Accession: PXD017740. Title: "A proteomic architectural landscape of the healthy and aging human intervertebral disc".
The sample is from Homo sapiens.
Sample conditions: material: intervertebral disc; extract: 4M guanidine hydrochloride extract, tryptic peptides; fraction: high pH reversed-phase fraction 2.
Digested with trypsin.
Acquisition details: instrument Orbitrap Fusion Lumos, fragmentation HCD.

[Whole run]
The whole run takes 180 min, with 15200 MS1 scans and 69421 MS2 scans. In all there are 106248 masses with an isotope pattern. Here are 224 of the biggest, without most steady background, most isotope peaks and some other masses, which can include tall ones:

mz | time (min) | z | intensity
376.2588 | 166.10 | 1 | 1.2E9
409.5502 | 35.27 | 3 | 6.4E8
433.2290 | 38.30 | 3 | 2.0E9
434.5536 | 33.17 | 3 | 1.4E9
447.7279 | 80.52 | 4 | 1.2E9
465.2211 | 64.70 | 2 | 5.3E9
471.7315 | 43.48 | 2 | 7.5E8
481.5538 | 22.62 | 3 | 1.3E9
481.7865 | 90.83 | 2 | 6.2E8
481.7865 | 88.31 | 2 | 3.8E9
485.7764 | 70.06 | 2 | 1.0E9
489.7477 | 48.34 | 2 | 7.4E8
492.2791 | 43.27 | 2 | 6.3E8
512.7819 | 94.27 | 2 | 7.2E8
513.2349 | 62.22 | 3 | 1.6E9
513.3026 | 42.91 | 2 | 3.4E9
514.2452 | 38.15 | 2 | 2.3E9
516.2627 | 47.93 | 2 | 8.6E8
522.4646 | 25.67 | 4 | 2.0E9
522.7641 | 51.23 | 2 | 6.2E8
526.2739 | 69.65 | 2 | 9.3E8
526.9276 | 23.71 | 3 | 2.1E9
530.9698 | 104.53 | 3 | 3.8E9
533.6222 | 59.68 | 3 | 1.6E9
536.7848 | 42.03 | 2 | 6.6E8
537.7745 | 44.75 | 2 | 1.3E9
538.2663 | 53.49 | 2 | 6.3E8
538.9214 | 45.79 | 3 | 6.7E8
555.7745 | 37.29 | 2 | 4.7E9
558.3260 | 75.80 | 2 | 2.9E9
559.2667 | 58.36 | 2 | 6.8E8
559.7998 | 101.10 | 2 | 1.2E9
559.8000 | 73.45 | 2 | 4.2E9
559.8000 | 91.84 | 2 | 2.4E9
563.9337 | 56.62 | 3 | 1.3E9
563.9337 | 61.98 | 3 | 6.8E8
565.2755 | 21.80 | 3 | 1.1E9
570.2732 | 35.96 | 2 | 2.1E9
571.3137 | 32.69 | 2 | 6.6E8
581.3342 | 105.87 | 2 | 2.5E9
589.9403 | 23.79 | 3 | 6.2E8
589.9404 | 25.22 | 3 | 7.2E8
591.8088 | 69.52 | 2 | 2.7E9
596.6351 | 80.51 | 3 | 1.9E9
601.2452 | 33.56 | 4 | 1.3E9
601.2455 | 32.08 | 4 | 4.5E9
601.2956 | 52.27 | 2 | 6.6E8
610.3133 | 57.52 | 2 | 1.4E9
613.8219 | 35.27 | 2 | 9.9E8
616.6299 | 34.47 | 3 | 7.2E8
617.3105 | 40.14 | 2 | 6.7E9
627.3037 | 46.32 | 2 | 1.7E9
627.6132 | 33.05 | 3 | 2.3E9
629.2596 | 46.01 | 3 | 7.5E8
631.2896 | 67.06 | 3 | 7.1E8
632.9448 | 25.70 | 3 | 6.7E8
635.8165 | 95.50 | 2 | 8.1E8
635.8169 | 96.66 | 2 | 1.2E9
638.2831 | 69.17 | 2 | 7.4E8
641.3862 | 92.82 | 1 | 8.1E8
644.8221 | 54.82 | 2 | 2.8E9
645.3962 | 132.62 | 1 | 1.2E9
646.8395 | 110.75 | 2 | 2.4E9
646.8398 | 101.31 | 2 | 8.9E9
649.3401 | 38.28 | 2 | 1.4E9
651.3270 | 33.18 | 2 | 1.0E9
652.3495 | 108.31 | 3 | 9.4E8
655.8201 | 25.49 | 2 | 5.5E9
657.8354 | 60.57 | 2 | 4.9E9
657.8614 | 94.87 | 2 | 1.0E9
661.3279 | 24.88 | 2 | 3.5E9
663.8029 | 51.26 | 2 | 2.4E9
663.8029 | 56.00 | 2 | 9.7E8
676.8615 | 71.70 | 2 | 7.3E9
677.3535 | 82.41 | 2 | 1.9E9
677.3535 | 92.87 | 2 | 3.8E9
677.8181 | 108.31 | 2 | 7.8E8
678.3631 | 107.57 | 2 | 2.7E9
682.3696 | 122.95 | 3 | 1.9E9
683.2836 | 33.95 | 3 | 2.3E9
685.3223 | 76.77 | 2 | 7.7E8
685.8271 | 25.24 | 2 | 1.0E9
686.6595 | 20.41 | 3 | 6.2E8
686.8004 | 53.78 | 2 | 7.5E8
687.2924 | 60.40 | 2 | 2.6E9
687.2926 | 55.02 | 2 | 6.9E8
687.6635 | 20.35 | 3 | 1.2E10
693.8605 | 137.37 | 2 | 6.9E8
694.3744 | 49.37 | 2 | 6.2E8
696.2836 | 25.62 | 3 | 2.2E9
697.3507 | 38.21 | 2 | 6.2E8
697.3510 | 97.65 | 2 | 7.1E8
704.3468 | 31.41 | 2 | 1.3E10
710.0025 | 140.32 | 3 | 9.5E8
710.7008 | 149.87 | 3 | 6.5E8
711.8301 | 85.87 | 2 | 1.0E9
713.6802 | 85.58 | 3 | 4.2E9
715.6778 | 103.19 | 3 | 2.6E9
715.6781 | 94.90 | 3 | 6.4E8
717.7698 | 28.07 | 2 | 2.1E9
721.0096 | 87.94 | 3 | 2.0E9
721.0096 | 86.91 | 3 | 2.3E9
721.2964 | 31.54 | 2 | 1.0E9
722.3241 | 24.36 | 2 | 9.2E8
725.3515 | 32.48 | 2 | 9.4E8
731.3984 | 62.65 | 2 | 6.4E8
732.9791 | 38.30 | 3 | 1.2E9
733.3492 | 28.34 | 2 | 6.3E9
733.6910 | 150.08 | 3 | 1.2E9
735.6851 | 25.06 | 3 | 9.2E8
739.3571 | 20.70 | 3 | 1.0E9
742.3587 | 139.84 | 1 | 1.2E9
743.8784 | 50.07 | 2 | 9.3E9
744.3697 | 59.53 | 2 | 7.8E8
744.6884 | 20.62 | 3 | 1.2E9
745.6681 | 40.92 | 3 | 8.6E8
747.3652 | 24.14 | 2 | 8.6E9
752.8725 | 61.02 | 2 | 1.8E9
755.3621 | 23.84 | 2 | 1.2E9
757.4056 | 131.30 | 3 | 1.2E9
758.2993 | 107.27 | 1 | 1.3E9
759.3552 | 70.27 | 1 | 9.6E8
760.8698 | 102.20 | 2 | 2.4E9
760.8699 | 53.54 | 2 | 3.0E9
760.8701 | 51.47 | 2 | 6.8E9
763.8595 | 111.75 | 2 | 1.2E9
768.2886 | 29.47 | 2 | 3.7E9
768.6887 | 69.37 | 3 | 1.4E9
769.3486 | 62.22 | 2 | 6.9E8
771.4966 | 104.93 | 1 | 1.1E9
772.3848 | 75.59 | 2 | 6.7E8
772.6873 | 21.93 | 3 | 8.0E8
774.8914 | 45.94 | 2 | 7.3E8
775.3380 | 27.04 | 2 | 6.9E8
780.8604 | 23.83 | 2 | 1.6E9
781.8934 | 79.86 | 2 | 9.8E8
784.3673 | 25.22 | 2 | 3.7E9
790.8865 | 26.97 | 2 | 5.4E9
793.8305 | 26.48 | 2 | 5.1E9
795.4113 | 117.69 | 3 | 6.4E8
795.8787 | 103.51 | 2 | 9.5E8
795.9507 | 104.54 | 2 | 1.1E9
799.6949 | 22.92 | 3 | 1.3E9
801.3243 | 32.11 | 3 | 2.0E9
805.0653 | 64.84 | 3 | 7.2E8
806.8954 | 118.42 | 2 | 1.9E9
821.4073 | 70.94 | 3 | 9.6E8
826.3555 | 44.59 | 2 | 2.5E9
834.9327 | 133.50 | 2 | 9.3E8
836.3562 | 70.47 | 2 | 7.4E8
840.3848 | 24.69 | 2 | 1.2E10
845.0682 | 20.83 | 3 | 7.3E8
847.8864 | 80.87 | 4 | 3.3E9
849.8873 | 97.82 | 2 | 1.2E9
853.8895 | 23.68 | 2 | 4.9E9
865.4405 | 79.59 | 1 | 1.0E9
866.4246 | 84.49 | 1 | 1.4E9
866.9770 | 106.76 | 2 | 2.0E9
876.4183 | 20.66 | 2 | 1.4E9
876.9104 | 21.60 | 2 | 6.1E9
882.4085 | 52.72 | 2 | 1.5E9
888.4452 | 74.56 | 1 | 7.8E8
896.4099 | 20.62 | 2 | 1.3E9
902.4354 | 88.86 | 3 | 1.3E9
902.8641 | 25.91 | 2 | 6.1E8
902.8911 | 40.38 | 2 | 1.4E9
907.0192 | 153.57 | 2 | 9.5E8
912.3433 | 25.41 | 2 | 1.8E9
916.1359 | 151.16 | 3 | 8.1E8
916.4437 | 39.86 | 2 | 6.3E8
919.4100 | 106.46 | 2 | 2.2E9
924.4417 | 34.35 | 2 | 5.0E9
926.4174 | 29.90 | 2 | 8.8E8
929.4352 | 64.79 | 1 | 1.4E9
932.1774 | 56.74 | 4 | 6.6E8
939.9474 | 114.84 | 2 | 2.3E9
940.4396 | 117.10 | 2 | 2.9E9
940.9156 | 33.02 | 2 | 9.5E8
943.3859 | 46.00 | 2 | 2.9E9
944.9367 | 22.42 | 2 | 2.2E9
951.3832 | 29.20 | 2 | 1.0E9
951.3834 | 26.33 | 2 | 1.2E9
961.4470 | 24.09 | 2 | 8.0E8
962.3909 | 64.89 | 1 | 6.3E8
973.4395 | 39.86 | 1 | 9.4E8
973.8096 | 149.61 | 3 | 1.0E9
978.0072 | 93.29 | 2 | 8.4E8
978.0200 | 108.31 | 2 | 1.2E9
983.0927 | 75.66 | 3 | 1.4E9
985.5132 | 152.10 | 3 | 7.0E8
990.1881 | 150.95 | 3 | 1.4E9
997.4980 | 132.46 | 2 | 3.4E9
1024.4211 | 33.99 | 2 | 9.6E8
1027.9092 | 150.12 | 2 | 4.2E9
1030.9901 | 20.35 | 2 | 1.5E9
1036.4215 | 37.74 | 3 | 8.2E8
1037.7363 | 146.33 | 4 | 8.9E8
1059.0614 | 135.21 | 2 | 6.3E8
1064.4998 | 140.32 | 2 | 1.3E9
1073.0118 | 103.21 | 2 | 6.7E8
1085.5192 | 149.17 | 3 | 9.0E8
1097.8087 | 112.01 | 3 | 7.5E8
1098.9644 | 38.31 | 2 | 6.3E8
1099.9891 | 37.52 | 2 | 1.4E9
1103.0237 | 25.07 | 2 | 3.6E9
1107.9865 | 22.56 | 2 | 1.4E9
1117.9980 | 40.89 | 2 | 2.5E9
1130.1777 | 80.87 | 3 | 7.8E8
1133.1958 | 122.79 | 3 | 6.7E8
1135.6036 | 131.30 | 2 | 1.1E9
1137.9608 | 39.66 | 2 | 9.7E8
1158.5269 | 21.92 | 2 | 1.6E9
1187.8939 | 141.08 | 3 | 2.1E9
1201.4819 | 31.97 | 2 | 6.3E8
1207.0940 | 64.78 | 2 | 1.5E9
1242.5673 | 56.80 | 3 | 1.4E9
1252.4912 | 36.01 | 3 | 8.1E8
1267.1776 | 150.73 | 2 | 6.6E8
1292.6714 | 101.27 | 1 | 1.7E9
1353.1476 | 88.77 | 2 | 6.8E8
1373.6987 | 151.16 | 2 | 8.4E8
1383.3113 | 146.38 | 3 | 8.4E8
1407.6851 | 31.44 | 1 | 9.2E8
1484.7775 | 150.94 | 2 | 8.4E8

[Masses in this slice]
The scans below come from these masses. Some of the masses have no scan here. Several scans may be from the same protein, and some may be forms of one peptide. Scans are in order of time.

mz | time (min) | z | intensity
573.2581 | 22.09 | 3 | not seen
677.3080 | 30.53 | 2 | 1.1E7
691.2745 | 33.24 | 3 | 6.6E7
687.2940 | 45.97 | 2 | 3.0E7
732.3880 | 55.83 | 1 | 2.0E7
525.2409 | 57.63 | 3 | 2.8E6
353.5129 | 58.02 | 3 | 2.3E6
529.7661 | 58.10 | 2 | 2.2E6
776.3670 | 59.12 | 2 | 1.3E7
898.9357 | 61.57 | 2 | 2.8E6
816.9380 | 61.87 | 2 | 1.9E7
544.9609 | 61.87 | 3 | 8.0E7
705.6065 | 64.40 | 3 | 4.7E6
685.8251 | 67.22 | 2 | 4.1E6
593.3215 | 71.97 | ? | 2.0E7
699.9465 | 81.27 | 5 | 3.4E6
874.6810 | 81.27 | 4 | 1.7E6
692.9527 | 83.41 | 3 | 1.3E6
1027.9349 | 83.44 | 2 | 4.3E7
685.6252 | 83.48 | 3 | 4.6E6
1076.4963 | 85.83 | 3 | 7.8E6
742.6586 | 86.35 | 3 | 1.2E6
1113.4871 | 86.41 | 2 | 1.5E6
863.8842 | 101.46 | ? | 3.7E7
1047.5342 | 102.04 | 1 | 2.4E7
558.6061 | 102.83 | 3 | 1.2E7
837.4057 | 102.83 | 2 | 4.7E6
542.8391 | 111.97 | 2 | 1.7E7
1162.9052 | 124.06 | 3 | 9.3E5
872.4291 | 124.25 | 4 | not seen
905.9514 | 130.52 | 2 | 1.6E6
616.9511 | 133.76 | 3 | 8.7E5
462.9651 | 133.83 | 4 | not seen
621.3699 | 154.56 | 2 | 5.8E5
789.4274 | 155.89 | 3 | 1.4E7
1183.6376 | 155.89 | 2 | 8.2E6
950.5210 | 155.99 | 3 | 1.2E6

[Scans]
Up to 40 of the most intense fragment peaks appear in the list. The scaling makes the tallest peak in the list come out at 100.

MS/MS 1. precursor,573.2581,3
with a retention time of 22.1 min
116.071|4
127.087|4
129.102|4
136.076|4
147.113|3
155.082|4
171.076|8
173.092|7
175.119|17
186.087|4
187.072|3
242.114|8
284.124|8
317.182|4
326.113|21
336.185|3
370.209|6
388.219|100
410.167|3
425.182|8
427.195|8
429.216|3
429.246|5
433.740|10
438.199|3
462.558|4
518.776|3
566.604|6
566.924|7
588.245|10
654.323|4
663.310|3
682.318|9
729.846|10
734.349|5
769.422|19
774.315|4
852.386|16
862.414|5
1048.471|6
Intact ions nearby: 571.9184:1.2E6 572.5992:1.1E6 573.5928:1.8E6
Best match: LHHVSPADSGEYVC[Trioxidation]R
Confidence in the match: 0.90
Runners-up: none found
Assigned peaks:
* 175.12 = y1 +R
* 326.11 = y2 +C[Trioxidation]
* 425.18 = y3 +V
* 588.25 = y4 +Y
* 774.32 = y6 +GE
* 336.19 = b6++
* 429.22 = b8++ +AD
* 136.08 = imm(Y)

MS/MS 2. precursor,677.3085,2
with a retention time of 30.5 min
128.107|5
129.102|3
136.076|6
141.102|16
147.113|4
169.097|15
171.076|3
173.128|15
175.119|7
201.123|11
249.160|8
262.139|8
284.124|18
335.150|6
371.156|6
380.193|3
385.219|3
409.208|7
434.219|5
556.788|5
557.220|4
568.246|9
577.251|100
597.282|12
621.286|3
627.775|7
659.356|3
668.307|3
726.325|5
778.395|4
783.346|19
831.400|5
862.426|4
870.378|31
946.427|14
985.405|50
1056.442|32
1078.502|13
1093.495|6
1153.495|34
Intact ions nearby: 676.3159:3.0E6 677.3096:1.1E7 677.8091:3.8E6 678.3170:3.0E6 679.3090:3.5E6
Best match: VTPADSGEYVC[Carbamidomethyl]R
Confidence in the match: 0.99
Runners-up: none found
Assigned peaks:
* 175.12 = y1 +R
* 335.15 = y2 +C[Carbamidomethyl]
* 434.22 = y3 +V
* 597.28 = y4 +Y
* 726.33 = y5 +E
* 783.35 = y6 +G
* 870.38 = y7 +S
* 985.41 = y8 +D
* 1056.44 = y9 +A
* 1153.50 = y10 +P
* 577.25 = y10++
* 627.78 = y11++ +T
* 201.12 = b2 +VT
* 568.25 = y10-H2O++
* 173.13 = a2
* 668.31 = prec-H2O++
* 141.10 = internal PA-CO
* 169.10 = internal PA
* 284.12 = internal PAD
* 371.16 = internal PADS
* 557.22 = internal PADSGE
* 136.08 = imm(Y)

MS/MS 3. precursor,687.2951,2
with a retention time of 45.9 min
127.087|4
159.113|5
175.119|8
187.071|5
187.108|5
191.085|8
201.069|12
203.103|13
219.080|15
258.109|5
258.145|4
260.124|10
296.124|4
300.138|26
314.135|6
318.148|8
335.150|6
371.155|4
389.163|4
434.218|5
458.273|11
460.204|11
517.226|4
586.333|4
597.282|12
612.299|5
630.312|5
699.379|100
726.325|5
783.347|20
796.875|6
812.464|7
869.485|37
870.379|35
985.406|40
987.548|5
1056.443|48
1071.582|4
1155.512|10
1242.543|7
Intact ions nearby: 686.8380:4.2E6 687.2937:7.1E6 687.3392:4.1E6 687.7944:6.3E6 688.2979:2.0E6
Best match: MSVADSGEYVC[Carbamidomethyl]R
Confidence in the match: 0.99
Runners-up: none found
Assigned peaks:
* 175.12 = y1 +R
* 335.15 = y2 +C[Carbamidomethyl]
* 434.22 = y3 +V
* 597.28 = y4 +Y
* 726.33 = y5 +E
* 783.35 = y6 +G
* 870.38 = y7 +S
* 985.41 = y8 +D
* 1056.44 = y9 +A
* 1155.51 = y10 +V
* 1242.54 = y11 +S
* 219.08 = b2 +MS
* 318.15 = b3 +V
* 201.07 = b2-H2O
* 300.14 = b3-H2O
* 191.09 = a2
* 159.11 = internal SV-CO
* 187.07 = internal AD
* 187.11 = internal SV
* 258.15 = internal SVA

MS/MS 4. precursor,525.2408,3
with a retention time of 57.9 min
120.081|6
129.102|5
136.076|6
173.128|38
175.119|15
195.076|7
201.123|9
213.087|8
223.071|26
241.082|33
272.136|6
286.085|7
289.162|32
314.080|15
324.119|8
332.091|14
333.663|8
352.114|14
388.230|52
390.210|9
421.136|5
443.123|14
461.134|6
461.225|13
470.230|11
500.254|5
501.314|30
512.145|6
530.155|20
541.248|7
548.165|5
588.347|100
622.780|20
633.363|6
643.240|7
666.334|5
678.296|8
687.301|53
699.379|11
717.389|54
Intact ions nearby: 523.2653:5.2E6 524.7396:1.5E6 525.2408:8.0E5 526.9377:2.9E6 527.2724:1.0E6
Best match: SIEYSPQLEDAGSR + a sodium ion in place of a proton (+21.982 Da) (site open)
Confidence in the match: 0.40
Runners-up: none found
Assigned peaks:
* 175.12 = y1 +R
* 390.21 = y4 +AGS
* 541.25 = y10++
* 622.78 = y11++ +Y
* 687.30 = y12++ +E
* 201.12 = b2 +SI
* 678.30 = y12-H2O++
* 173.13 = a2
* 136.08 = imm(Y)

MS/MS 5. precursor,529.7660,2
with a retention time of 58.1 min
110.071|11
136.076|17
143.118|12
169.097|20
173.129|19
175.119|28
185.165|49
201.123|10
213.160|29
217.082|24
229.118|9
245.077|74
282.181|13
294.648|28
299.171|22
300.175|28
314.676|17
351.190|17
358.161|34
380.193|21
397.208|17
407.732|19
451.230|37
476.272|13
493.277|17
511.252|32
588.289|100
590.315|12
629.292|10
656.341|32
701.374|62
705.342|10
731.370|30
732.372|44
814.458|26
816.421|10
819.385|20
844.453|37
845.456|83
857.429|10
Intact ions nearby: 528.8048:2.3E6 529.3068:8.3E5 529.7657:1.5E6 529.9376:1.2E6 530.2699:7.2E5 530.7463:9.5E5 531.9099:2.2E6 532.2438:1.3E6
Best match: N[Deamidated]ELLHFER
Confidence in the match: 0.98
Runners-up: none found
Assigned peaks:
* 175.12 = y1 +R
* 451.23 = y3 +FE
* 588.29 = y4 +H
* 294.65 = y4++
* 701.37 = y5 +L
* 351.19 = y5++
* 814.46 = y6 +L
* 407.73 = y6++
* 245.08 = b2 +N[Deamidated]E
* 358.16 = b3 +L
* 217.08 = a2
* 493.28 = internal ELLH
* 110.07 = imm(H)

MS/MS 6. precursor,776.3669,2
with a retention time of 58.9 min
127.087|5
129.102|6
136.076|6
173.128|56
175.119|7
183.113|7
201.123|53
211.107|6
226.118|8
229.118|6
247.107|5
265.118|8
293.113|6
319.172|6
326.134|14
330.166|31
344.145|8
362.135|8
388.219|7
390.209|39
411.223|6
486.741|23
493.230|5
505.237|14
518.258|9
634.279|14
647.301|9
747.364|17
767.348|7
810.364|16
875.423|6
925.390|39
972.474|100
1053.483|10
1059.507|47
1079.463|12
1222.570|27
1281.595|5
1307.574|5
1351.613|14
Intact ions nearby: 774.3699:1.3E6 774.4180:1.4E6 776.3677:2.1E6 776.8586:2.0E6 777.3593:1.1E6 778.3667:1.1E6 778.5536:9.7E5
Best match: SIEYSPQLEDAGSR
Confidence in the match: 0.99
Runners-up: none found
Assigned peaks:
* 175.12 = y1 +R
* 319.17 = y3 +GS
* 390.21 = y4 +A
* 505.24 = y5 +D
* 634.28 = y6 +E
* 747.36 = y7 +L
* 875.42 = y8 +Q
* 972.47 = y9 +P
* 486.74 = y9++
* 1059.51 = y10 +S
* 1222.57 = y11 +Y
* 1351.61 = y12 +E
* 201.12 = b2 +SI
* 330.17 = b3 +E
* 493.23 = b4 +Y
* 183.11 = b2-H2O
* 173.13 = a2
* 226.12 = internal PQ
* 265.12 = internal EY-CO
* 293.11 = internal EY
* 136.08 = imm(Y)

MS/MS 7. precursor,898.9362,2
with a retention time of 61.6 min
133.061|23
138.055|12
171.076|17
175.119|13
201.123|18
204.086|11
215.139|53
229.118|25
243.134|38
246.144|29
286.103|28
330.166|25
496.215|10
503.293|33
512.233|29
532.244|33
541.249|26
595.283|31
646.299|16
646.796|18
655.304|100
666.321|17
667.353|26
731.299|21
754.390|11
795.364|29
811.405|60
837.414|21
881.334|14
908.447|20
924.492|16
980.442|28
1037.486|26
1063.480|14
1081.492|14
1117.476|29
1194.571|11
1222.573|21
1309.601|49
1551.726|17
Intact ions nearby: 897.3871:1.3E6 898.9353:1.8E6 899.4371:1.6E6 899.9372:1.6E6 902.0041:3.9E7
Best match: IEPSSSHVAEGQTLDLN
Confidence in the match: 0.90
Runners-up: none found
Assigned peaks:
* 133.06 = y1 +N
* 246.14 = y2 +L
* 243.13 = b2 +IE
* 837.41 = b8
* 908.45 = b9 +A
* 1037.49 = b10 +E
* 1222.57 = b12 +GQ
* 1551.73 = b15 +TLD
* 229.12 = y2-NH3
* 215.14 = a2
* 1194.57 = a12
* 330.17 = internal TLD
* 496.22 = internal PSSSH
* 595.28 = internal PSSSHV

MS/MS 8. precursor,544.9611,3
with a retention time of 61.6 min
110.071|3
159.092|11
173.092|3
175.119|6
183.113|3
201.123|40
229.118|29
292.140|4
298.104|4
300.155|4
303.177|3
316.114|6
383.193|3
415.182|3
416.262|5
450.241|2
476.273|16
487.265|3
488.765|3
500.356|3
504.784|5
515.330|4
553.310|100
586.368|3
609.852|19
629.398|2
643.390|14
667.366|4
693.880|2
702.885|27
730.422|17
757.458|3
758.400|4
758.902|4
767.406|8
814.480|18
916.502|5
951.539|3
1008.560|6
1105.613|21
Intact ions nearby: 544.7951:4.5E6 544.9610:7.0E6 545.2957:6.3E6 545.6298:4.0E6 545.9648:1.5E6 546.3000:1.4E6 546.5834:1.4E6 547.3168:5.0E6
Best match: VEADIPGHGQEVLIR
Confidence in the match: 0.99
Runners-up: none found
Assigned peaks:
* 175.12 = y1 +R
* 500.36 = y4 +VLI
* 629.40 = y5 +E
* 757.46 = y6 +Q
* 814.48 = y7 +G
* 951.54 = y8 +H
* 476.27 = y8++
* 1008.56 = y9 +G
* 504.78 = y9++
* 1105.61 = y10 +P
* 553.31 = y10++
* 609.85 = y11++ +I
* 667.37 = y12++ +D
* 702.89 = y13++ +A
* 767.41 = y14++ +E
* 229.12 = b2 +VE
* 300.16 = b3 +A
* 415.18 = b4 +D
* 693.88 = y13-H2O++
* 758.40 = y14-H2O++
* 201.12 = a2
* 292.14 = internal PGH
* 298.10 = internal EAD-H2O
* 316.11 = internal EAD
* 383.19 = internal DIPG
* 110.07 = imm(H)
* 758.90 = y14-H2O++ isotope

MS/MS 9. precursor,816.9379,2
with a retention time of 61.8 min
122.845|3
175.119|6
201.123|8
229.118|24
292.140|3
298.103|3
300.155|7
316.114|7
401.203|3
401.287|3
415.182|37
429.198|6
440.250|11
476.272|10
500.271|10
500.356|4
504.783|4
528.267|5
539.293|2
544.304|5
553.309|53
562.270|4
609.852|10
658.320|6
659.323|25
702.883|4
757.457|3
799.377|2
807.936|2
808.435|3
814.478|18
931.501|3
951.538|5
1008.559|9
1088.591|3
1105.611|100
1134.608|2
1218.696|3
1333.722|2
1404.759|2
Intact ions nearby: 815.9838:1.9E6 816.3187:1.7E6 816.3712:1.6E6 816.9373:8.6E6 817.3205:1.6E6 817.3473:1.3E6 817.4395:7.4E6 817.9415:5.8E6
Same neutral mass as scan 8, at another charge and at about the same time. Shared peaks include scan 8's y8, y8++, y9, y9++, y10, y10++, y11++ and y13++.
Best match: VEADIPGHGQEVLIR
Confidence in the match: 0.99
Runners-up: none found
Assigned peaks:
* 175.12 = y1 +R
* 401.29 = y3 +LI
* 500.36 = y4 +V
* 757.46 = y6 +QE
* 814.48 = y7 +G
* 951.54 = y8 +H
* 476.27 = y8++
* 1008.56 = y9 +G
* 504.78 = y9++
* 1105.61 = y10 +P
* 553.31 = y10++
* 1218.70 = y11 +I
* 609.85 = y11++
* 1333.72 = y12 +D
* 1404.76 = y13 +A
* 702.88 = y13++
* 229.12 = b2 +VE
* 300.16 = b3 +A
* 415.18 = b4 +D
* 528.27 = b5 +I
* 1088.59 = y10-NH3
* 544.30 = y10-H2O++
* 201.12 = a2
* 500.27 = a5
* 807.94 = prec-H2O++
* 292.14 = internal PGH
* 298.10 = internal EAD-H2O
* 316.11 = internal EAD
* 429.20 = internal EADI
* 808.44 = prec-H2O++ isotope

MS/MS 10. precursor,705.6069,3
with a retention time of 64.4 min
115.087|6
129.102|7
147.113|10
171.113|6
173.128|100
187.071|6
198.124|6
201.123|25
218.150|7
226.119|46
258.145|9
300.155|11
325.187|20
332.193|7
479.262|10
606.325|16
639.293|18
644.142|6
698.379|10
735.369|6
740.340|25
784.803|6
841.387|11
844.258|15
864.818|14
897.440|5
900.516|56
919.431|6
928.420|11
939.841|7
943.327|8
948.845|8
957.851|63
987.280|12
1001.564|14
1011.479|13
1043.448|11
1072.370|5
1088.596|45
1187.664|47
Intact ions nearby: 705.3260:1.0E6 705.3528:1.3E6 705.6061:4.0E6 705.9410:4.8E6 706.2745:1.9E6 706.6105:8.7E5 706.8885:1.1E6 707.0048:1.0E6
Best match: SLGEC[Carbamidomethyl]C[Carbamidomethyl]DVEDSTTC[Carbamidomethyl]FNAK + a sodium ion in place of a proton (+21.982 Da) (site open)
Confidence in the match: 0.90
Runners-up: none found
Assigned peaks:
* 147.11 = y1 +K
* 218.15 = y2 +A
* 332.19 = y3 +N
* 479.26 = y4 +F
* 639.29 = y5 +C[Carbamidomethyl]
* 740.34 = y6 +T
* 841.39 = y7 +T
* 928.42 = y8 +S
* 1043.45 = y9 +D
* 784.80 = y13++
* 864.82 = y14++ +C[Carbamidomethyl]
* 957.85 = y16++ +GE
* 201.12 = b2 +SL
* 258.15 = b3 +G
* 844.26 = b7
* 943.33 = b8 +V
* 1072.37 = b9 +E
* 129.10 = y1-H2O
* 948.85 = y16-H2O++
* 173.13 = a2
* 171.11 = internal LG
* 187.07 = internal GE
* 300.16 = internal LGE

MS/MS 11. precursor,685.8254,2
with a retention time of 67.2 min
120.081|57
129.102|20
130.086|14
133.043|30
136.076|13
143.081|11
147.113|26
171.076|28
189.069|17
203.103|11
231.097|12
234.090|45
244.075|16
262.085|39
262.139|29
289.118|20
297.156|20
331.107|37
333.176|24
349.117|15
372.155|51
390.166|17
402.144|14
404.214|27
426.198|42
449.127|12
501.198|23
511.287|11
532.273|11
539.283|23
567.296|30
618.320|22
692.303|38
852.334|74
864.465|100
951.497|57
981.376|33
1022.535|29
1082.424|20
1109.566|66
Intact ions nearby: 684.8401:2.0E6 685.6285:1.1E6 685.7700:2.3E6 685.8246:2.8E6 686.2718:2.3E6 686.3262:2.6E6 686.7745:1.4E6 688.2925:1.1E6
Best match: C[Carbamidomethyl]TSASPTVC[Carbamidomethyl]FLK
Confidence in the match: 0.99
Runners-up: none found
Assigned peaks:
* 147.11 = y1 +K
* 567.30 = y4 +C[Carbamidomethyl]FL
* 864.47 = y7 +PTV
* 951.50 = y8 +S
* 1022.54 = y9 +A
* 1109.57 = y10 +S
* 262.09 = b2 +C[Carbamidomethyl]T
* 349.12 = b3 +S
* 129.10 = y1-H2O
* 130.09 = y1-NH3
* 244.08 = b2-H2O
* 331.11 = b3-H2O
* 402.14 = b4-H2O
* 133.04 = a1
* 234.09 = a2
* 120.08 = imm(F)

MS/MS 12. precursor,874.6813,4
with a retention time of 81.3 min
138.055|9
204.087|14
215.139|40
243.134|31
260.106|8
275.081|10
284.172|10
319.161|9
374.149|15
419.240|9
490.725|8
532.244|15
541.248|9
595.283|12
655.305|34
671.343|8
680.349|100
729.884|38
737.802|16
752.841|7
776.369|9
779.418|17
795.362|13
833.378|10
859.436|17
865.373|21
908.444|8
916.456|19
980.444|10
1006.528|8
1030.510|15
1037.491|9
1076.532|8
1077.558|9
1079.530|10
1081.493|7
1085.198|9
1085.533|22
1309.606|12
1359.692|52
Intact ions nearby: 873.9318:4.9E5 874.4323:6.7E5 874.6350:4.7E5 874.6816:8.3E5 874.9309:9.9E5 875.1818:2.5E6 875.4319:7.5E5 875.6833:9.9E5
Against scan 7, the neutral mass is about 1698.84 Da heavier. The peaks in common include that scan's b2, b9 and b10.
Best match: IEPSSSHVAEGQTLDLNC[Carbamidomethyl]VVPGQAHAQVTWHK
Confidence in the match: 0.90
Runners-up: none found
Assigned peaks:
* 284.17 = y2 +HK
* 1006.53 = y8
* 1077.56 = y9 +A
* 1359.69 = y12 +PGQ
* 680.35 = y12++
* 729.88 = y13++ +V
* 779.42 = y14++ +V
* 859.44 = y15++ +C[Carbamidomethyl]
* 916.46 = y16++ +N
* 1030.51 = y18++ +DL
* 1085.20 = y30+++
* 243.13 = b2 +IE
* 908.44 = b9
* 1037.49 = b10 +E
* 776.37 = b15++
* 671.34 = y12-H2O++
* 215.14 = a2
* 260.11 = internal C[Carbamidomethyl]V
* 275.08 = internal NC[Carbamidomethyl]
* 374.15 = internal NC[Carbamidomethyl]V
* 595.28 = internal PSSSHV
* 1085.53 = y30+++ isotope

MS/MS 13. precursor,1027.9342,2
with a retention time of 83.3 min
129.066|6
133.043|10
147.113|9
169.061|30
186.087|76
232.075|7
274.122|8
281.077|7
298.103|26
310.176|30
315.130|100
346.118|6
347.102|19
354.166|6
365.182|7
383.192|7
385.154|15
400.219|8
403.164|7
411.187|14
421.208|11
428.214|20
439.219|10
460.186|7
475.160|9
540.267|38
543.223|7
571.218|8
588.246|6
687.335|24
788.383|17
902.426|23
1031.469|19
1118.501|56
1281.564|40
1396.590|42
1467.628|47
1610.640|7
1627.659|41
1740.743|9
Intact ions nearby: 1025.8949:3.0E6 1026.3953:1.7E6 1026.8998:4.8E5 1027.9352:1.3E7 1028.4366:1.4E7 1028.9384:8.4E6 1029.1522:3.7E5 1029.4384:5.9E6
Best match: GQELC[Carbamidomethyl]ADYSENTFTEYK
Confidence in the match: 0.99
Runners-up: none found
Assigned peaks:
* 147.11 = y1 +K
* 310.18 = y2 +Y
* 439.22 = y3 +E
* 540.27 = y4 +T
* 687.34 = y5 +F
* 788.38 = y6 +T
* 902.43 = y7 +N
* 1031.47 = y8 +E
* 1118.50 = y9 +S
* 1281.56 = y10 +Y
* 1396.59 = y11 +D
* 1467.63 = y12 +A
* 1627.66 = y13 +C[Carbamidomethyl]
* 1740.74 = y14 +L
* 186.09 = b2 +GQ
* 315.13 = b3 +E
* 428.21 = b4 +L
* 588.25 = b5 +C[Carbamidomethyl]
* 421.21 = y3-H2O
* 1610.64 = y13-NH3
* 169.06 = b2-NH3
* 298.10 = b3-NH3
* 411.19 = b4-NH3
* 571.22 = b5-NH3
* 400.22 = a4
* 232.08 = internal C[Carbamidomethyl]A
* 274.12 = internal LC[Carbamidomethyl]
* 347.10 = internal C[Carbamidomethyl]AD
* 385.15 = internal ELC[Carbamidomethyl]-H2O
* 403.16 = internal ELC[Carbamidomethyl]
* 460.19 = internal LC[Carbamidomethyl]AD
* 133.04 = imm(C(cam))

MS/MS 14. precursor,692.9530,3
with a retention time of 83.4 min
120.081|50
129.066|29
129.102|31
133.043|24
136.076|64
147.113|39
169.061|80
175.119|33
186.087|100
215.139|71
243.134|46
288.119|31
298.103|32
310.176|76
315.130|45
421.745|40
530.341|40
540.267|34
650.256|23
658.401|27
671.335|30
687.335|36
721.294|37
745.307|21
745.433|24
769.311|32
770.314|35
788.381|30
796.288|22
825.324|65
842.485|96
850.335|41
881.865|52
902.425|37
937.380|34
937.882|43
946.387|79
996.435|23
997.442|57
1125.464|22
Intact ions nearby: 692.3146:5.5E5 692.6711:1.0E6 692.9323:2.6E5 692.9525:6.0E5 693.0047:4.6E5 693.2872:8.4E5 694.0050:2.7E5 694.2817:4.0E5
Compared with scan 13, this peptide measures about 21.98 Da heavier. Recurring here: scan 13's b2, b3, y1, y2, y4, y5, y6 and y7.
Best match: GQELC[Carbamidomethyl]ADYSENTFTEYK with a sodium ion in place of a proton (+21.982 Da); the site is not settled
Confidence in the match: 0.90
Runners-up: none found
Assigned peaks:
* 147.11 = y1 +K
* 310.18 = y2 +Y
* 540.27 = y4 +TE
* 687.34 = y5 +F
* 788.38 = y6 +T
* 902.43 = y7 +N
* 745.31 = y12++
* 825.32 = y13++ +C[Carbamidomethyl]
* 881.87 = y14++ +L
* 946.39 = y15++ +E
* 186.09 = b2 +GQ
* 315.13 = b3 +E
* 796.29 = b7
* 129.10 = y1-H2O
* 937.38 = y15-H2O++
* 169.06 = b2-NH3
* 298.10 = b3-NH3
* 215.14 = internal EL-CO
* 243.13 = internal EL
* 120.08 = imm(F)
* 133.04 = imm(C(cam))
* 136.08 = imm(Y)
* 937.88 = y15-H2O++ isotope

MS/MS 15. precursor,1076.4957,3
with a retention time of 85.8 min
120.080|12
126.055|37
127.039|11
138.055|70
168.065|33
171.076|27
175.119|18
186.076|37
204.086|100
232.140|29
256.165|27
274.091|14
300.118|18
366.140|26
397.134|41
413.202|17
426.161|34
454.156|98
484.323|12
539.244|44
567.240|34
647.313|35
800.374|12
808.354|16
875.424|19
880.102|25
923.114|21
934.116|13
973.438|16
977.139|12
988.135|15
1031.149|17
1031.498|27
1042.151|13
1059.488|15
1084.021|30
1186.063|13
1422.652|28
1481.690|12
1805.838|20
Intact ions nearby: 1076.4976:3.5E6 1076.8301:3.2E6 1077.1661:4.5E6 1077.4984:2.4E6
Best match: unidentified

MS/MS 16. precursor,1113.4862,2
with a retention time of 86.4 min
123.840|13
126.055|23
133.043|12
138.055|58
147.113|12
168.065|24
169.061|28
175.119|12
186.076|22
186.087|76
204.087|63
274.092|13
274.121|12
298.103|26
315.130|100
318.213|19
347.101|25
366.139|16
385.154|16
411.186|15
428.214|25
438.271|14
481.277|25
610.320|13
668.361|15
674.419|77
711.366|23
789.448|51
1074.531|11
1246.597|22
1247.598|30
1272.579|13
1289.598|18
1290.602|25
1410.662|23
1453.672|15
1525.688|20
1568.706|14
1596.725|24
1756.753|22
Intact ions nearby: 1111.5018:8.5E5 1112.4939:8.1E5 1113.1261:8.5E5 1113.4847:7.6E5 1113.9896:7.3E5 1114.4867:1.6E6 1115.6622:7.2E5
Against scan 13, this peptide measures about 171.10 Da heavier. The peaks in common include that scan's b2, b3, b4 and y1. Shifted by that mass: that scan's y2 to 481.28 (y3 here), y3 to 610.32 (y4 here), y4 to 711.37 (y5 here), y9 to 1289.60 (y10 here).
Best match: GQELC[Carbamidomethyl]ADYSENTFTEYK[Carbamyl]K
Confidence in the match: 0.65
Runners-up: GQELC[Carbamidomethyl]ADYSENTFTEYKK[Carbamyl] - 0.25
Localization is not certain.
Assigned peaks (best match):
* 147.11 = y1 +K
* 318.21 = y2 +K[Carbamyl]
* 481.28 = y3 +Y
* 610.32 = y4 +E
* 711.37 = y5 +T
* 1289.60 = y10
* 186.09 = b2 +GQ
* 315.13 = b3 +E
* 428.21 = b4 +L
* 1272.58 = y10-NH3
* 169.06 = b2-NH3
* 298.10 = b3-NH3
* 411.19 = b4-NH3
* 347.10 = internal C[Carbamidomethyl]AD
* 133.04 = imm(C(cam))
* 1290.60 = y10 isotope

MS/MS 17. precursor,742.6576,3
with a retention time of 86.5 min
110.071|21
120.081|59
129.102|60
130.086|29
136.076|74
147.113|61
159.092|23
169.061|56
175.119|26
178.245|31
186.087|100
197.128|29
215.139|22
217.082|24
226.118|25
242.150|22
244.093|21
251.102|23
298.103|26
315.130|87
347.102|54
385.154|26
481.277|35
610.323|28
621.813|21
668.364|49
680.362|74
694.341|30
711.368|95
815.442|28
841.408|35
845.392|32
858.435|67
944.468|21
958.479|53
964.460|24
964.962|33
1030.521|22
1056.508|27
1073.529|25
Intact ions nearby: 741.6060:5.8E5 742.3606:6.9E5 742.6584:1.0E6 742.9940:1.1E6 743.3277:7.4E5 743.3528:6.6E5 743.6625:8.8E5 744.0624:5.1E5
Best match: GQELC[Carbamidomethyl]ADYSENTFTEYK[Carbamyl]K
Confidence in the match: 0.40
Runners-up: none found
Assigned peaks:
* 147.11 = y1 +K
* 481.28 = y3 +YK[Carbamyl]
* 610.32 = y4 +E
* 711.37 = y5 +T
* 858.44 = y6 +F
* 1073.53 = y8 +NT
* 186.09 = b2 +GQ
* 315.13 = b3 +E
* 129.10 = y1-H2O
* 130.09 = y1-NH3
* 694.34 = y5-NH3
* 841.41 = y6-NH3
* 1056.51 = y8-NH3
* 169.06 = b2-NH3
* 298.10 = b3-NH3
* 217.08 = internal SE
* 244.09 = internal EN
* 251.10 = internal YS
* 347.10 = internal C[Carbamidomethyl]AD
* 120.08 = imm(F)
* 136.08 = imm(Y)

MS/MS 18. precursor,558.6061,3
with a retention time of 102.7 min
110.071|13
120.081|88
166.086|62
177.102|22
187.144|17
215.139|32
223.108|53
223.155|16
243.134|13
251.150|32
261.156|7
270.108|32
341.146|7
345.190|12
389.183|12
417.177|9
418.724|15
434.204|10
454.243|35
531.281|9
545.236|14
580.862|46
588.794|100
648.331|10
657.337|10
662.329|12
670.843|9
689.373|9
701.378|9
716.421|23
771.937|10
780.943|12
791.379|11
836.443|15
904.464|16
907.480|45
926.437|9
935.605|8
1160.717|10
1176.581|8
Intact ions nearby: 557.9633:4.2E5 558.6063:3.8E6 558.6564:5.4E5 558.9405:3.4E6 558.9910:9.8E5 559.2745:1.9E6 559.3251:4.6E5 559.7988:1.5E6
Best match: HLISTHFAPGDFQGF
Confidence in the match: 0.99
Runners-up: none found
Assigned peaks:
* 166.09 = y1 +F
* 223.11 = y2 +G
* 251.15 = b2 +HL
* 689.37 = b6
* 345.19 = b6++
* 836.44 = b7 +F
* 418.72 = b7++
* 907.48 = b8 +A
* 454.24 = b8++
* 531.28 = b10++ +PG
* 1176.58 = b11 +D
* 588.79 = b11++
* 662.33 = b12++ +F
* 223.16 = a2
* 270.11 = internal PGD
* 341.15 = internal APGD
* 417.18 = internal PGDF
* 545.24 = internal PGDFQ
* 110.07 = imm(H)
* 120.08 = imm(F)

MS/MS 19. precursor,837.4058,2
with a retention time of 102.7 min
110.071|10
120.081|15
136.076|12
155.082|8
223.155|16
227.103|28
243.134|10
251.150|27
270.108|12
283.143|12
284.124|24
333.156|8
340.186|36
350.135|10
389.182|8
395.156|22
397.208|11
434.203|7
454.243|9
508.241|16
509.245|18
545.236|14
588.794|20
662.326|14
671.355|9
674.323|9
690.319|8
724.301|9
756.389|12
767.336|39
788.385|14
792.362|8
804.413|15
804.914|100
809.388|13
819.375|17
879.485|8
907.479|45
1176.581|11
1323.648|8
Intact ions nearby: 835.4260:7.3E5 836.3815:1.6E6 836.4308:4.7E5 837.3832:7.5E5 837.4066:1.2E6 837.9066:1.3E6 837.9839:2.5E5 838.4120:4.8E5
The same neutral mass as scan 18, at another charge and at about the same time. Shared peaks include that scan's b2, b8, b8++, b11, b11++ and b12++.
Best match: HLISTHFAPGDFQGF
Confidence in the match: 0.80
Runners-up: none found
Assigned peaks:
* 767.34 = y7
* 251.15 = b2 +HL
* 907.48 = b8
* 454.24 = b8++
* 1176.58 = b11 +PGD
* 588.79 = b11++
* 1323.65 = b12 +F
* 662.33 = b12++
* 333.16 = y3-H2O
* 223.16 = a2
* 879.49 = a8
* 270.11 = internal PGD
* 545.24 = internal PGDFQ
* 110.07 = imm(H)
* 120.08 = imm(F)

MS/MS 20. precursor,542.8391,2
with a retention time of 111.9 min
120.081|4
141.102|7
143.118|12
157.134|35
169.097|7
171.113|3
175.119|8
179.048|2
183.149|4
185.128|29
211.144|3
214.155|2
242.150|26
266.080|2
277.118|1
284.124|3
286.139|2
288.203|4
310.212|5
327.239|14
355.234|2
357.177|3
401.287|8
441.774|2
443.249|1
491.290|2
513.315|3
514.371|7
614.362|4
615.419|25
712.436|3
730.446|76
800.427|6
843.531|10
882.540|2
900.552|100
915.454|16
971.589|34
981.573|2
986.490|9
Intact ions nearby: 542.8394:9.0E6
Best match: LAGIDTLLIR
Confidence in the match: 0.99
Runners-up: none found
Assigned peaks:
* 175.12 = y1 +R
* 288.20 = y2 +I
* 401.29 = y3 +L
* 514.37 = y4 +L
* 615.42 = y5 +T
* 730.45 = y6 +D
* 843.53 = y7 +I
* 900.55 = y8 +G
* 971.59 = y9 +A
* 185.13 = b2 +LA
* 242.15 = b3 +G
* 355.23 = b4 +I
* 712.44 = y6-H2O
* 882.54 = y8-H2O
* 441.77 = y8-H2O++
* 157.13 = a2
* 214.16 = a3
* 327.24 = a4
* 143.12 = internal GI-CO
* 171.11 = internal GI
* 286.14 = internal GID
* 357.18 = internal AGID
* 443.25 = internal IDTL

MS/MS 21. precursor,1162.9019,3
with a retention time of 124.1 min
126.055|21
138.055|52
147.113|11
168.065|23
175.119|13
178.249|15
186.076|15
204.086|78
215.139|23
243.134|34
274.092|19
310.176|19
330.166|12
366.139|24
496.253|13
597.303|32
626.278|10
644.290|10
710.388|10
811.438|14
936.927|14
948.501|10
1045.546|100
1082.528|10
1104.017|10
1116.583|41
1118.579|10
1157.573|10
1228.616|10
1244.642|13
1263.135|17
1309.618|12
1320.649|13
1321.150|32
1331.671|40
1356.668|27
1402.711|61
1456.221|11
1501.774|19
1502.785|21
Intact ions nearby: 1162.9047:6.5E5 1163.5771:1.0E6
Best match: IESSSASLAN[Deamidated]GHTLDLNC[Carbamidomethyl]LVASQAPHTITWYK selected as M+1
Confidence in the match: 0.85
Runners-up: none found
Assigned peaks:
* 147.11 = y1 +K
* 310.18 = y2 +Y
* 496.25 = y3 +W
* 597.30 = y4 +T
* 710.39 = y5 +I
* 811.44 = y6 +T
* 948.50 = y7 +H
* 1045.55 = y8 +P
* 1116.58 = y9 +A
* 1244.64 = y10 +Q
* 1331.67 = y11 +S
* 1402.71 = y12 +A
* 1501.77 = y13 +V
* 1263.14 = y22++
* 1320.65 = y23++ +N[Deamidated]
* 1456.22 = y26++ +SLA
* 243.13 = b2 +IE
* 330.17 = b3 +S
* 1157.57 = y20-NH3++
* 644.29 = b7-H2O
* 215.14 = a2
* 1321.15 = y23++ isotope
* 1502.79 = y13 isotope

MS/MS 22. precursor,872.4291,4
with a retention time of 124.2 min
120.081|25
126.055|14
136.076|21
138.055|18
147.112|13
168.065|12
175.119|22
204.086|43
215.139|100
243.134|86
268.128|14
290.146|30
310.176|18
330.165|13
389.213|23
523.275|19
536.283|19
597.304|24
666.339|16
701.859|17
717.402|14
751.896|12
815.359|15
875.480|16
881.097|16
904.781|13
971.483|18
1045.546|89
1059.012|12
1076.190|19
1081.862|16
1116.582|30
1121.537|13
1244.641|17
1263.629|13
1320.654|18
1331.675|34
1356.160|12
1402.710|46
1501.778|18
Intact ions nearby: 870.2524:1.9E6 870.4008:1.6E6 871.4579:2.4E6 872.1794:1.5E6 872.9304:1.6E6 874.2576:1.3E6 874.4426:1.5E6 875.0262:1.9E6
Best match: IESSSASLAN[Deamidated]GHTLDLNC[Carbamidomethyl]LVASQAPHTITWYK selected as M+1
Confidence in the match: 0.85
Runners-up: none found
Assigned peaks:
* 147.11 = y1 +K
* 310.18 = y2 +Y
* 597.30 = y4 +TW
* 1045.55 = y8
* 523.28 = y8++
* 1116.58 = y9 +A
* 1244.64 = y10 +Q
* 1331.68 = y11 +S
* 666.34 = y11++
* 1402.71 = y12 +A
* 701.86 = y12++
* 1501.78 = y13 +V
* 1320.65 = y23++
* 1356.16 = y24++ +A
* 1081.86 = y30+++
* 243.13 = b2 +IE
* 330.17 = b3 +S
* 1121.54 = b22++
* 215.14 = a2
* 136.08 = imm(Y)

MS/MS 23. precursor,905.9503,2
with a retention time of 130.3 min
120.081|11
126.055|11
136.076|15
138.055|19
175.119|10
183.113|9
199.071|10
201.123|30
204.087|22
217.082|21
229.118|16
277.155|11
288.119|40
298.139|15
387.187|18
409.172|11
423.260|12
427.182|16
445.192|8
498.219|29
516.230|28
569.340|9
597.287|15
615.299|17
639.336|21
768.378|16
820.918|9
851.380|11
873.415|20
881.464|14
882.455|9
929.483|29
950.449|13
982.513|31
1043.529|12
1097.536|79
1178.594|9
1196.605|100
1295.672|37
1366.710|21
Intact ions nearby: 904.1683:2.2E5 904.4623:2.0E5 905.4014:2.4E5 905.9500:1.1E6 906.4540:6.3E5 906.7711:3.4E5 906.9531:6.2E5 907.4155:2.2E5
Best match: EVSEAVVDTLESEYLK
Confidence in the match: 0.99
Runners-up: none found
Assigned peaks:
* 423.26 = y3 +YLK
* 639.34 = y5 +SE
* 768.38 = y6 +E
* 881.46 = y7 +L
* 982.51 = y8 +T
* 1097.54 = y9 +D
* 1196.61 = y10 +V
* 1295.67 = y11 +V
* 1366.71 = y12 +A
* 229.12 = b2 +EV
* 445.19 = b4 +SE
* 516.23 = b5 +A
* 615.30 = b6 +V
* 1043.53 = b10
* 1178.59 = y10-H2O
* 298.14 = b3-H2O
* 427.18 = b4-H2O
* 498.22 = b5-H2O
* 597.29 = b6-H2O
* 201.12 = a2
* 199.07 = internal SE-H2O
* 217.08 = internal SE
* 277.16 = internal YL
* 288.12 = internal SEA
* 387.19 = internal VSEA
* 136.08 = imm(Y)

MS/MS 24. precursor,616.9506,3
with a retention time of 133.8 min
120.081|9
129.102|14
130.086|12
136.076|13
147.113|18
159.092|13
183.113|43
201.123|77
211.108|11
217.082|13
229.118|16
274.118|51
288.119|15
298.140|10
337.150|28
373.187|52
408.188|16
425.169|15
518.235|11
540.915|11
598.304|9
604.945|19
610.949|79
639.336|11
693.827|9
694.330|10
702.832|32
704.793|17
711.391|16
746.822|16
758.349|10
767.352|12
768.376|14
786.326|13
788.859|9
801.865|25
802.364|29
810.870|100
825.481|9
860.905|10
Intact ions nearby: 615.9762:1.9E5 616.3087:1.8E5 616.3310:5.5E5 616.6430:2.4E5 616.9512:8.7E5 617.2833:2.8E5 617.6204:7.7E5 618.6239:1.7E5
Best match: EVSEAVVDTLESEYLK, carrying a calcium ion in place of two protons (+37.947 Da) at an undetermined site
Confidence in the match: 0.40
Runners-up: none found
Assigned peaks:
* 147.11 = y1 +K
* 639.34 = y5
* 768.38 = y6 +E
* 702.83 = y12++
* 767.35 = y13++ +E
* 810.87 = y14++ +S
* 540.92 = y14+++
* 229.12 = b2 +EV
* 129.10 = y1-H2O
* 130.09 = y1-NH3
* 693.83 = y12-H2O++
* 758.35 = y13-H2O++
* 801.87 = y14-H2O++
* 802.36 = y14-NH3++
* 211.11 = b2-H2O
* 298.14 = b3-H2O
* 201.12 = a2
* 610.95 = prec-H2O+++
* 217.08 = internal SE
* 288.12 = internal SEA
* 136.08 = imm(Y)
* 694.33 = y12-H2O++ isotope

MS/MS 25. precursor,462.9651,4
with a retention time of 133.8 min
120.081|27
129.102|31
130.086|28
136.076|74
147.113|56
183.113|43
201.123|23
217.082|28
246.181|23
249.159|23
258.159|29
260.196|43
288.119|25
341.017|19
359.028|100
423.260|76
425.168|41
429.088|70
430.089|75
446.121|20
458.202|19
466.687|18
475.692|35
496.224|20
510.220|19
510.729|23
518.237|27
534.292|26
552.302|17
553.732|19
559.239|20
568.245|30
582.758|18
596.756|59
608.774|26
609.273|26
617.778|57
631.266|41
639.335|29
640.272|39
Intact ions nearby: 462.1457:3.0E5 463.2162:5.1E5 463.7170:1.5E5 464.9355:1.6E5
Best match: EVSEAVVDTLESEYLK and a calcium ion in place of two protons (+37.947 Da), position not fixed by the fragments
Confidence in the match: 0.40
Runners-up: none found
Assigned peaks:
* 147.11 = y1 +K
* 260.20 = y2 +L
* 423.26 = y3 +Y
* 552.30 = y4 +E
* 639.34 = y5 +S
* 568.25 = y9++
* 617.78 = y10++ +V
* 129.10 = y1-H2O
* 130.09 = y1-NH3
* 534.29 = y4-H2O
* 559.24 = y9-H2O++
* 608.77 = y10-H2O++
* 201.12 = a2
* 288.12 = internal SEA
* 136.08 = imm(Y)
* 609.27 = y10-H2O++ isotope

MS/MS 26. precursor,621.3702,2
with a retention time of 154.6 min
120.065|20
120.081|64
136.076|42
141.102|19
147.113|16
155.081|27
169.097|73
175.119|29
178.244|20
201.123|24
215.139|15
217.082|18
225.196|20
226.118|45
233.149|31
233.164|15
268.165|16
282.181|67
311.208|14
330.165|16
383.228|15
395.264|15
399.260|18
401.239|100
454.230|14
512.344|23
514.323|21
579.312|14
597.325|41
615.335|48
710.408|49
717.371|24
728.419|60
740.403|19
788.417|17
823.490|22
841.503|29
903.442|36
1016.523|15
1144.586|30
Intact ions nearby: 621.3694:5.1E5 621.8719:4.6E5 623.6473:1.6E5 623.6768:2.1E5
Best match: TDIATLLIPAIT
Confidence in the match: 0.99
Runners-up: none found
Assigned peaks:
* 120.07 = y1 +T
* 233.15 = y2 +I
* 401.24 = y4 +PA
* 514.32 = y5 +I
* 217.08 = b2 +TD
* 330.17 = b3 +I
* 615.34 = b6 +ATL
* 728.42 = b7 +L
* 841.50 = b8 +I
* 215.14 = y2-H2O
* 383.23 = y4-H2O
* 597.33 = b6-H2O
* 710.41 = b7-H2O
* 823.49 = b8-H2O
* 141.10 = internal PA-CO
* 169.10 = internal PA
* 282.18 = internal IPA
* 395.26 = internal LIPA
* 399.26 = internal IATL

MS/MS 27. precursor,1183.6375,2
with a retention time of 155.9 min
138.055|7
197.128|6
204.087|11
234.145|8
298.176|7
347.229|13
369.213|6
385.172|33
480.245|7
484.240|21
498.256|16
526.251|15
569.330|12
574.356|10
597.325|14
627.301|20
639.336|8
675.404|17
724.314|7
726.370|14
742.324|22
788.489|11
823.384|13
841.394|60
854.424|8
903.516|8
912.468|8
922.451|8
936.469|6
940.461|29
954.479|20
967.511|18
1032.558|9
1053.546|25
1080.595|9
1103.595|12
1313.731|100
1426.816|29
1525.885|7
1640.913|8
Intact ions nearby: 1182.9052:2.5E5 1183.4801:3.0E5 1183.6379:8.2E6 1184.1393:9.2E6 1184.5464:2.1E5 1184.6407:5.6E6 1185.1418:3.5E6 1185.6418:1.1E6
Best match: VPTADLEDVLPLAEDITNILSK
Confidence in the match: 0.99
Runners-up: none found
Assigned peaks:
* 234.15 = y2 +SK
* 347.23 = y3 +L
* 574.36 = y5 +NI
* 675.40 = y6 +T
* 788.49 = y7 +I
* 903.52 = y8 +D
* 1032.56 = y9 +E
* 1103.60 = y10 +A
* 1313.73 = y12 +PL
* 1426.82 = y13 +L
* 1525.89 = y14 +V
* 1640.91 = y15 +D
* 197.13 = b2 +VP
* 298.18 = b3 +T
* 369.21 = b4 +A
* 484.24 = b5 +D
* 597.33 = b6 +L
* 726.37 = b7 +E
* 841.39 = b8 +D
* 940.46 = b9 +V
* 1053.55 = b10 +L
* 823.38 = b8-H2O
* 922.45 = b9-H2O
* 569.33 = a6
* 912.47 = a9
* 385.17 = internal PTAD
* 498.26 = internal PTADL
* 526.25 = internal PLAED
* 627.30 = internal PTADLE
* 639.34 = internal PLAEDI

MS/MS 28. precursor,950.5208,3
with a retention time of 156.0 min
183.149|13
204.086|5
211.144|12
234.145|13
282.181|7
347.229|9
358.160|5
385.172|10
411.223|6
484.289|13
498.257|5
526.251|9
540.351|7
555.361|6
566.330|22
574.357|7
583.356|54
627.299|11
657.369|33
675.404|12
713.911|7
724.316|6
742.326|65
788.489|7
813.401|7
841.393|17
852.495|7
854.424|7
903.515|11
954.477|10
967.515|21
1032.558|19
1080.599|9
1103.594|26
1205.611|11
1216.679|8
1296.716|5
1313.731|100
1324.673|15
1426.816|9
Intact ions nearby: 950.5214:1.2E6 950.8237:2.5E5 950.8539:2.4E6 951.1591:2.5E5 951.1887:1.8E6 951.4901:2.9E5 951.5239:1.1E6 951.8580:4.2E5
Compared with scan 27, the neutral mass is about 483.28 Da heavier. Recurring here: scan 27's y5, y6, y7, y8, y9, y10, y12 and y13. Shifted by that mass: scan 27's b4 to 852.50 (b8 here), b5 to 967.52 (b9 here), b6 to 1080.60 (b10 here), b8 to 1324.67 (b12 here).
Best match: [Carbamyl]-LAQKVPTADLEDVLPLAEDITNILSK
Confidence in the match: 0.65
Runners-up: LAQK[Carbamyl]VPTADLEDVLPLAEDITNILSK - 0.20
Localization is not certain.
Assigned peaks (best match):
* 234.15 = y2 +SK
* 347.23 = y3 +L
* 574.36 = y5 +NI
* 675.40 = y6 +T
* 788.49 = y7 +I
* 903.52 = y8 +D
* 1032.56 = y9 +E
* 1103.59 = y10 +A
* 1216.68 = y11 +L
* 1313.73 = y12 +P
* 657.37 = y12++
* 1426.82 = y13 +L
* 713.91 = y13++
* 484.29 = b4
* 583.36 = b5 +V
* 852.50 = b8 +PTA
* 967.52 = b9 +D
* 1080.60 = b10 +L
* 1324.67 = b12 +ED
* 1296.72 = y12-NH3
* 566.33 = b5-NH3
* 555.36 = a5
* 183.15 = internal LP-CO
* 211.14 = internal LP
* 282.18 = internal PLA
* 358.16 = internal DLE
* 385.17 = internal PTAD
* 411.22 = internal PLAE
* 498.26 = internal PTADL
* 526.25 = internal PLAED
* 627.30 = internal PTADLE

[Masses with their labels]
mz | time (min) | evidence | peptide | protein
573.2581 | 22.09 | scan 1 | LHHVSPADSGEYVC[Trioxidation]R | HSPG2
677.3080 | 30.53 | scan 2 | VTPADSGEYVC[Carbamidomethyl]R | HSPG2
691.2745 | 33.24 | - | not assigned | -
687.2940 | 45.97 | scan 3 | MSVADSGEYVC[Carbamidomethyl]R | HSPG2
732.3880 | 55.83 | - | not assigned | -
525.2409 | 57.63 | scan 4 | SIEYSPQLEDAGSR with a sodium ion in place of a proton (+21.982 Da); the site is not settled (only a guess) | HSPG2, if the peptide is right
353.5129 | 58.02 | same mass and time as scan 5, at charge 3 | N[Deamidated]ELLHFER | HSPG2
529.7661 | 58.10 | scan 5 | N[Deamidated]ELLHFER | HSPG2
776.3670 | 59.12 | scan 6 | SIEYSPQLEDAGSR | HSPG2
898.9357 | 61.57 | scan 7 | IEPSSSHVAEGQTLDLN | HSPG2
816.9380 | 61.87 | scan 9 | VEADIPGHGQEVLIR | MB
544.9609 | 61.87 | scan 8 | VEADIPGHGQEVLIR | MB
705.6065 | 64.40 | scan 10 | SLGEC[Carbamidomethyl]C[Carbamidomethyl]DVEDSTTC[Carbamidomethyl]FNAK with a sodium ion in place of a proton (+21.982 Da) (unlocalised) | GC
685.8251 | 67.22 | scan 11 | C[Carbamidomethyl]TSASPTVC[Carbamidomethyl]FLK | GC
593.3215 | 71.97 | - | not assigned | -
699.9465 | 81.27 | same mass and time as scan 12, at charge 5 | IEPSSSHVAEGQTLDLNC[Carbamidomethyl]VVPGQAHAQVTWHK | HSPG2
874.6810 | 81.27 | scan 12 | IEPSSSHVAEGQTLDLNC[Carbamidomethyl]VVPGQAHAQVTWHK | HSPG2
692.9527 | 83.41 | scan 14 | GQELC[Carbamidomethyl]ADYSENTFTEYK + a sodium ion in place of a proton (+21.982 Da) (site open) | GC
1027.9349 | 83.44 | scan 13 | GQELC[Carbamidomethyl]ADYSENTFTEYK | GC
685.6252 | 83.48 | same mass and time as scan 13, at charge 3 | GQELC[Carbamidomethyl]ADYSENTFTEYK | GC
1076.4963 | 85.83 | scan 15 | not assigned | -
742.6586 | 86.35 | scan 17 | GQELC[Carbamidomethyl]ADYSENTFTEYK[Carbamyl]K (only a guess) | GC, if the peptide is right
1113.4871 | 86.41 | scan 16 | GQELC[Carbamidomethyl]ADYSENTFTEYK[Carbamyl]K (site uncertain) | GC
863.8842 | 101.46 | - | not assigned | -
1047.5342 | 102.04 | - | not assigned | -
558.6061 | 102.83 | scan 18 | HLISTHFAPGDFQGF | HSPG2
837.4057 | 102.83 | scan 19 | HLISTHFAPGDFQGF (uncertain) | HSPG2, if the peptide is right
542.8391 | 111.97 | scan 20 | LAGIDTLLIR | HSPG2
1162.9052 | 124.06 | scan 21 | IESSSASLAN[Deamidated]GHTLDLNC[Carbamidomethyl]LVASQAPHTITWYK selected as M+1 | HSPG2
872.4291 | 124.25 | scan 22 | IESSSASLAN[Deamidated]GHTLDLNC[Carbamidomethyl]LVASQAPHTITWYK selected as M+1 | HSPG2
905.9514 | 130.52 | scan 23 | EVSEAVVDTLESEYLK | HSPG2
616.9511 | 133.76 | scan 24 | EVSEAVVDTLESEYLK plus a calcium ion in place of two protons (+37.947 Da), site not determined (only a guess) | HSPG2, if the peptide is right
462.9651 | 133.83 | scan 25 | EVSEAVVDTLESEYLK with a calcium ion in place of two protons (+37.947 Da); the site is not settled (only a guess) | HSPG2, if the peptide is right
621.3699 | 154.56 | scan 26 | TDIATLLIPAIT | HSPG2
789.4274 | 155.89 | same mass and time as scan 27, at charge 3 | VPTADLEDVLPLAEDITNILSK | GC
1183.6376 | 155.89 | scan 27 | VPTADLEDVLPLAEDITNILSK | GC
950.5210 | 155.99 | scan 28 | [Carbamyl]-LAQKVPTADLEDVLPLAEDITNILSK (site uncertain) | GC

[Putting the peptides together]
- Scans 1, 2, 3, 5, 6, 7, 12, 18, 20, 21, 22, 23 and 26: 12 peptides of Basement membrane-specific heparan sulfate proteoglycan core protein (HSPG2, P98160). These scans cover residues 93-106, 110-125, 1081-1090, 1342-1356, 2005-2016, 2156-2187, 2493-2504, 2538-2569, 2686-2697, 2780-2794 and 3347-3354 of its 4391 residues. Scans 4, 19, 24 and 25 may belong here too.
- Scans 10, 11, 13, 14, 16, 27 and 28: 6 peptides of Vitamin D-binding protein (GC, P02774). These scans cover residues 190-201, 239-264, 371-388 and 403-420 of its 474 residues. Scan 17 may belong here too.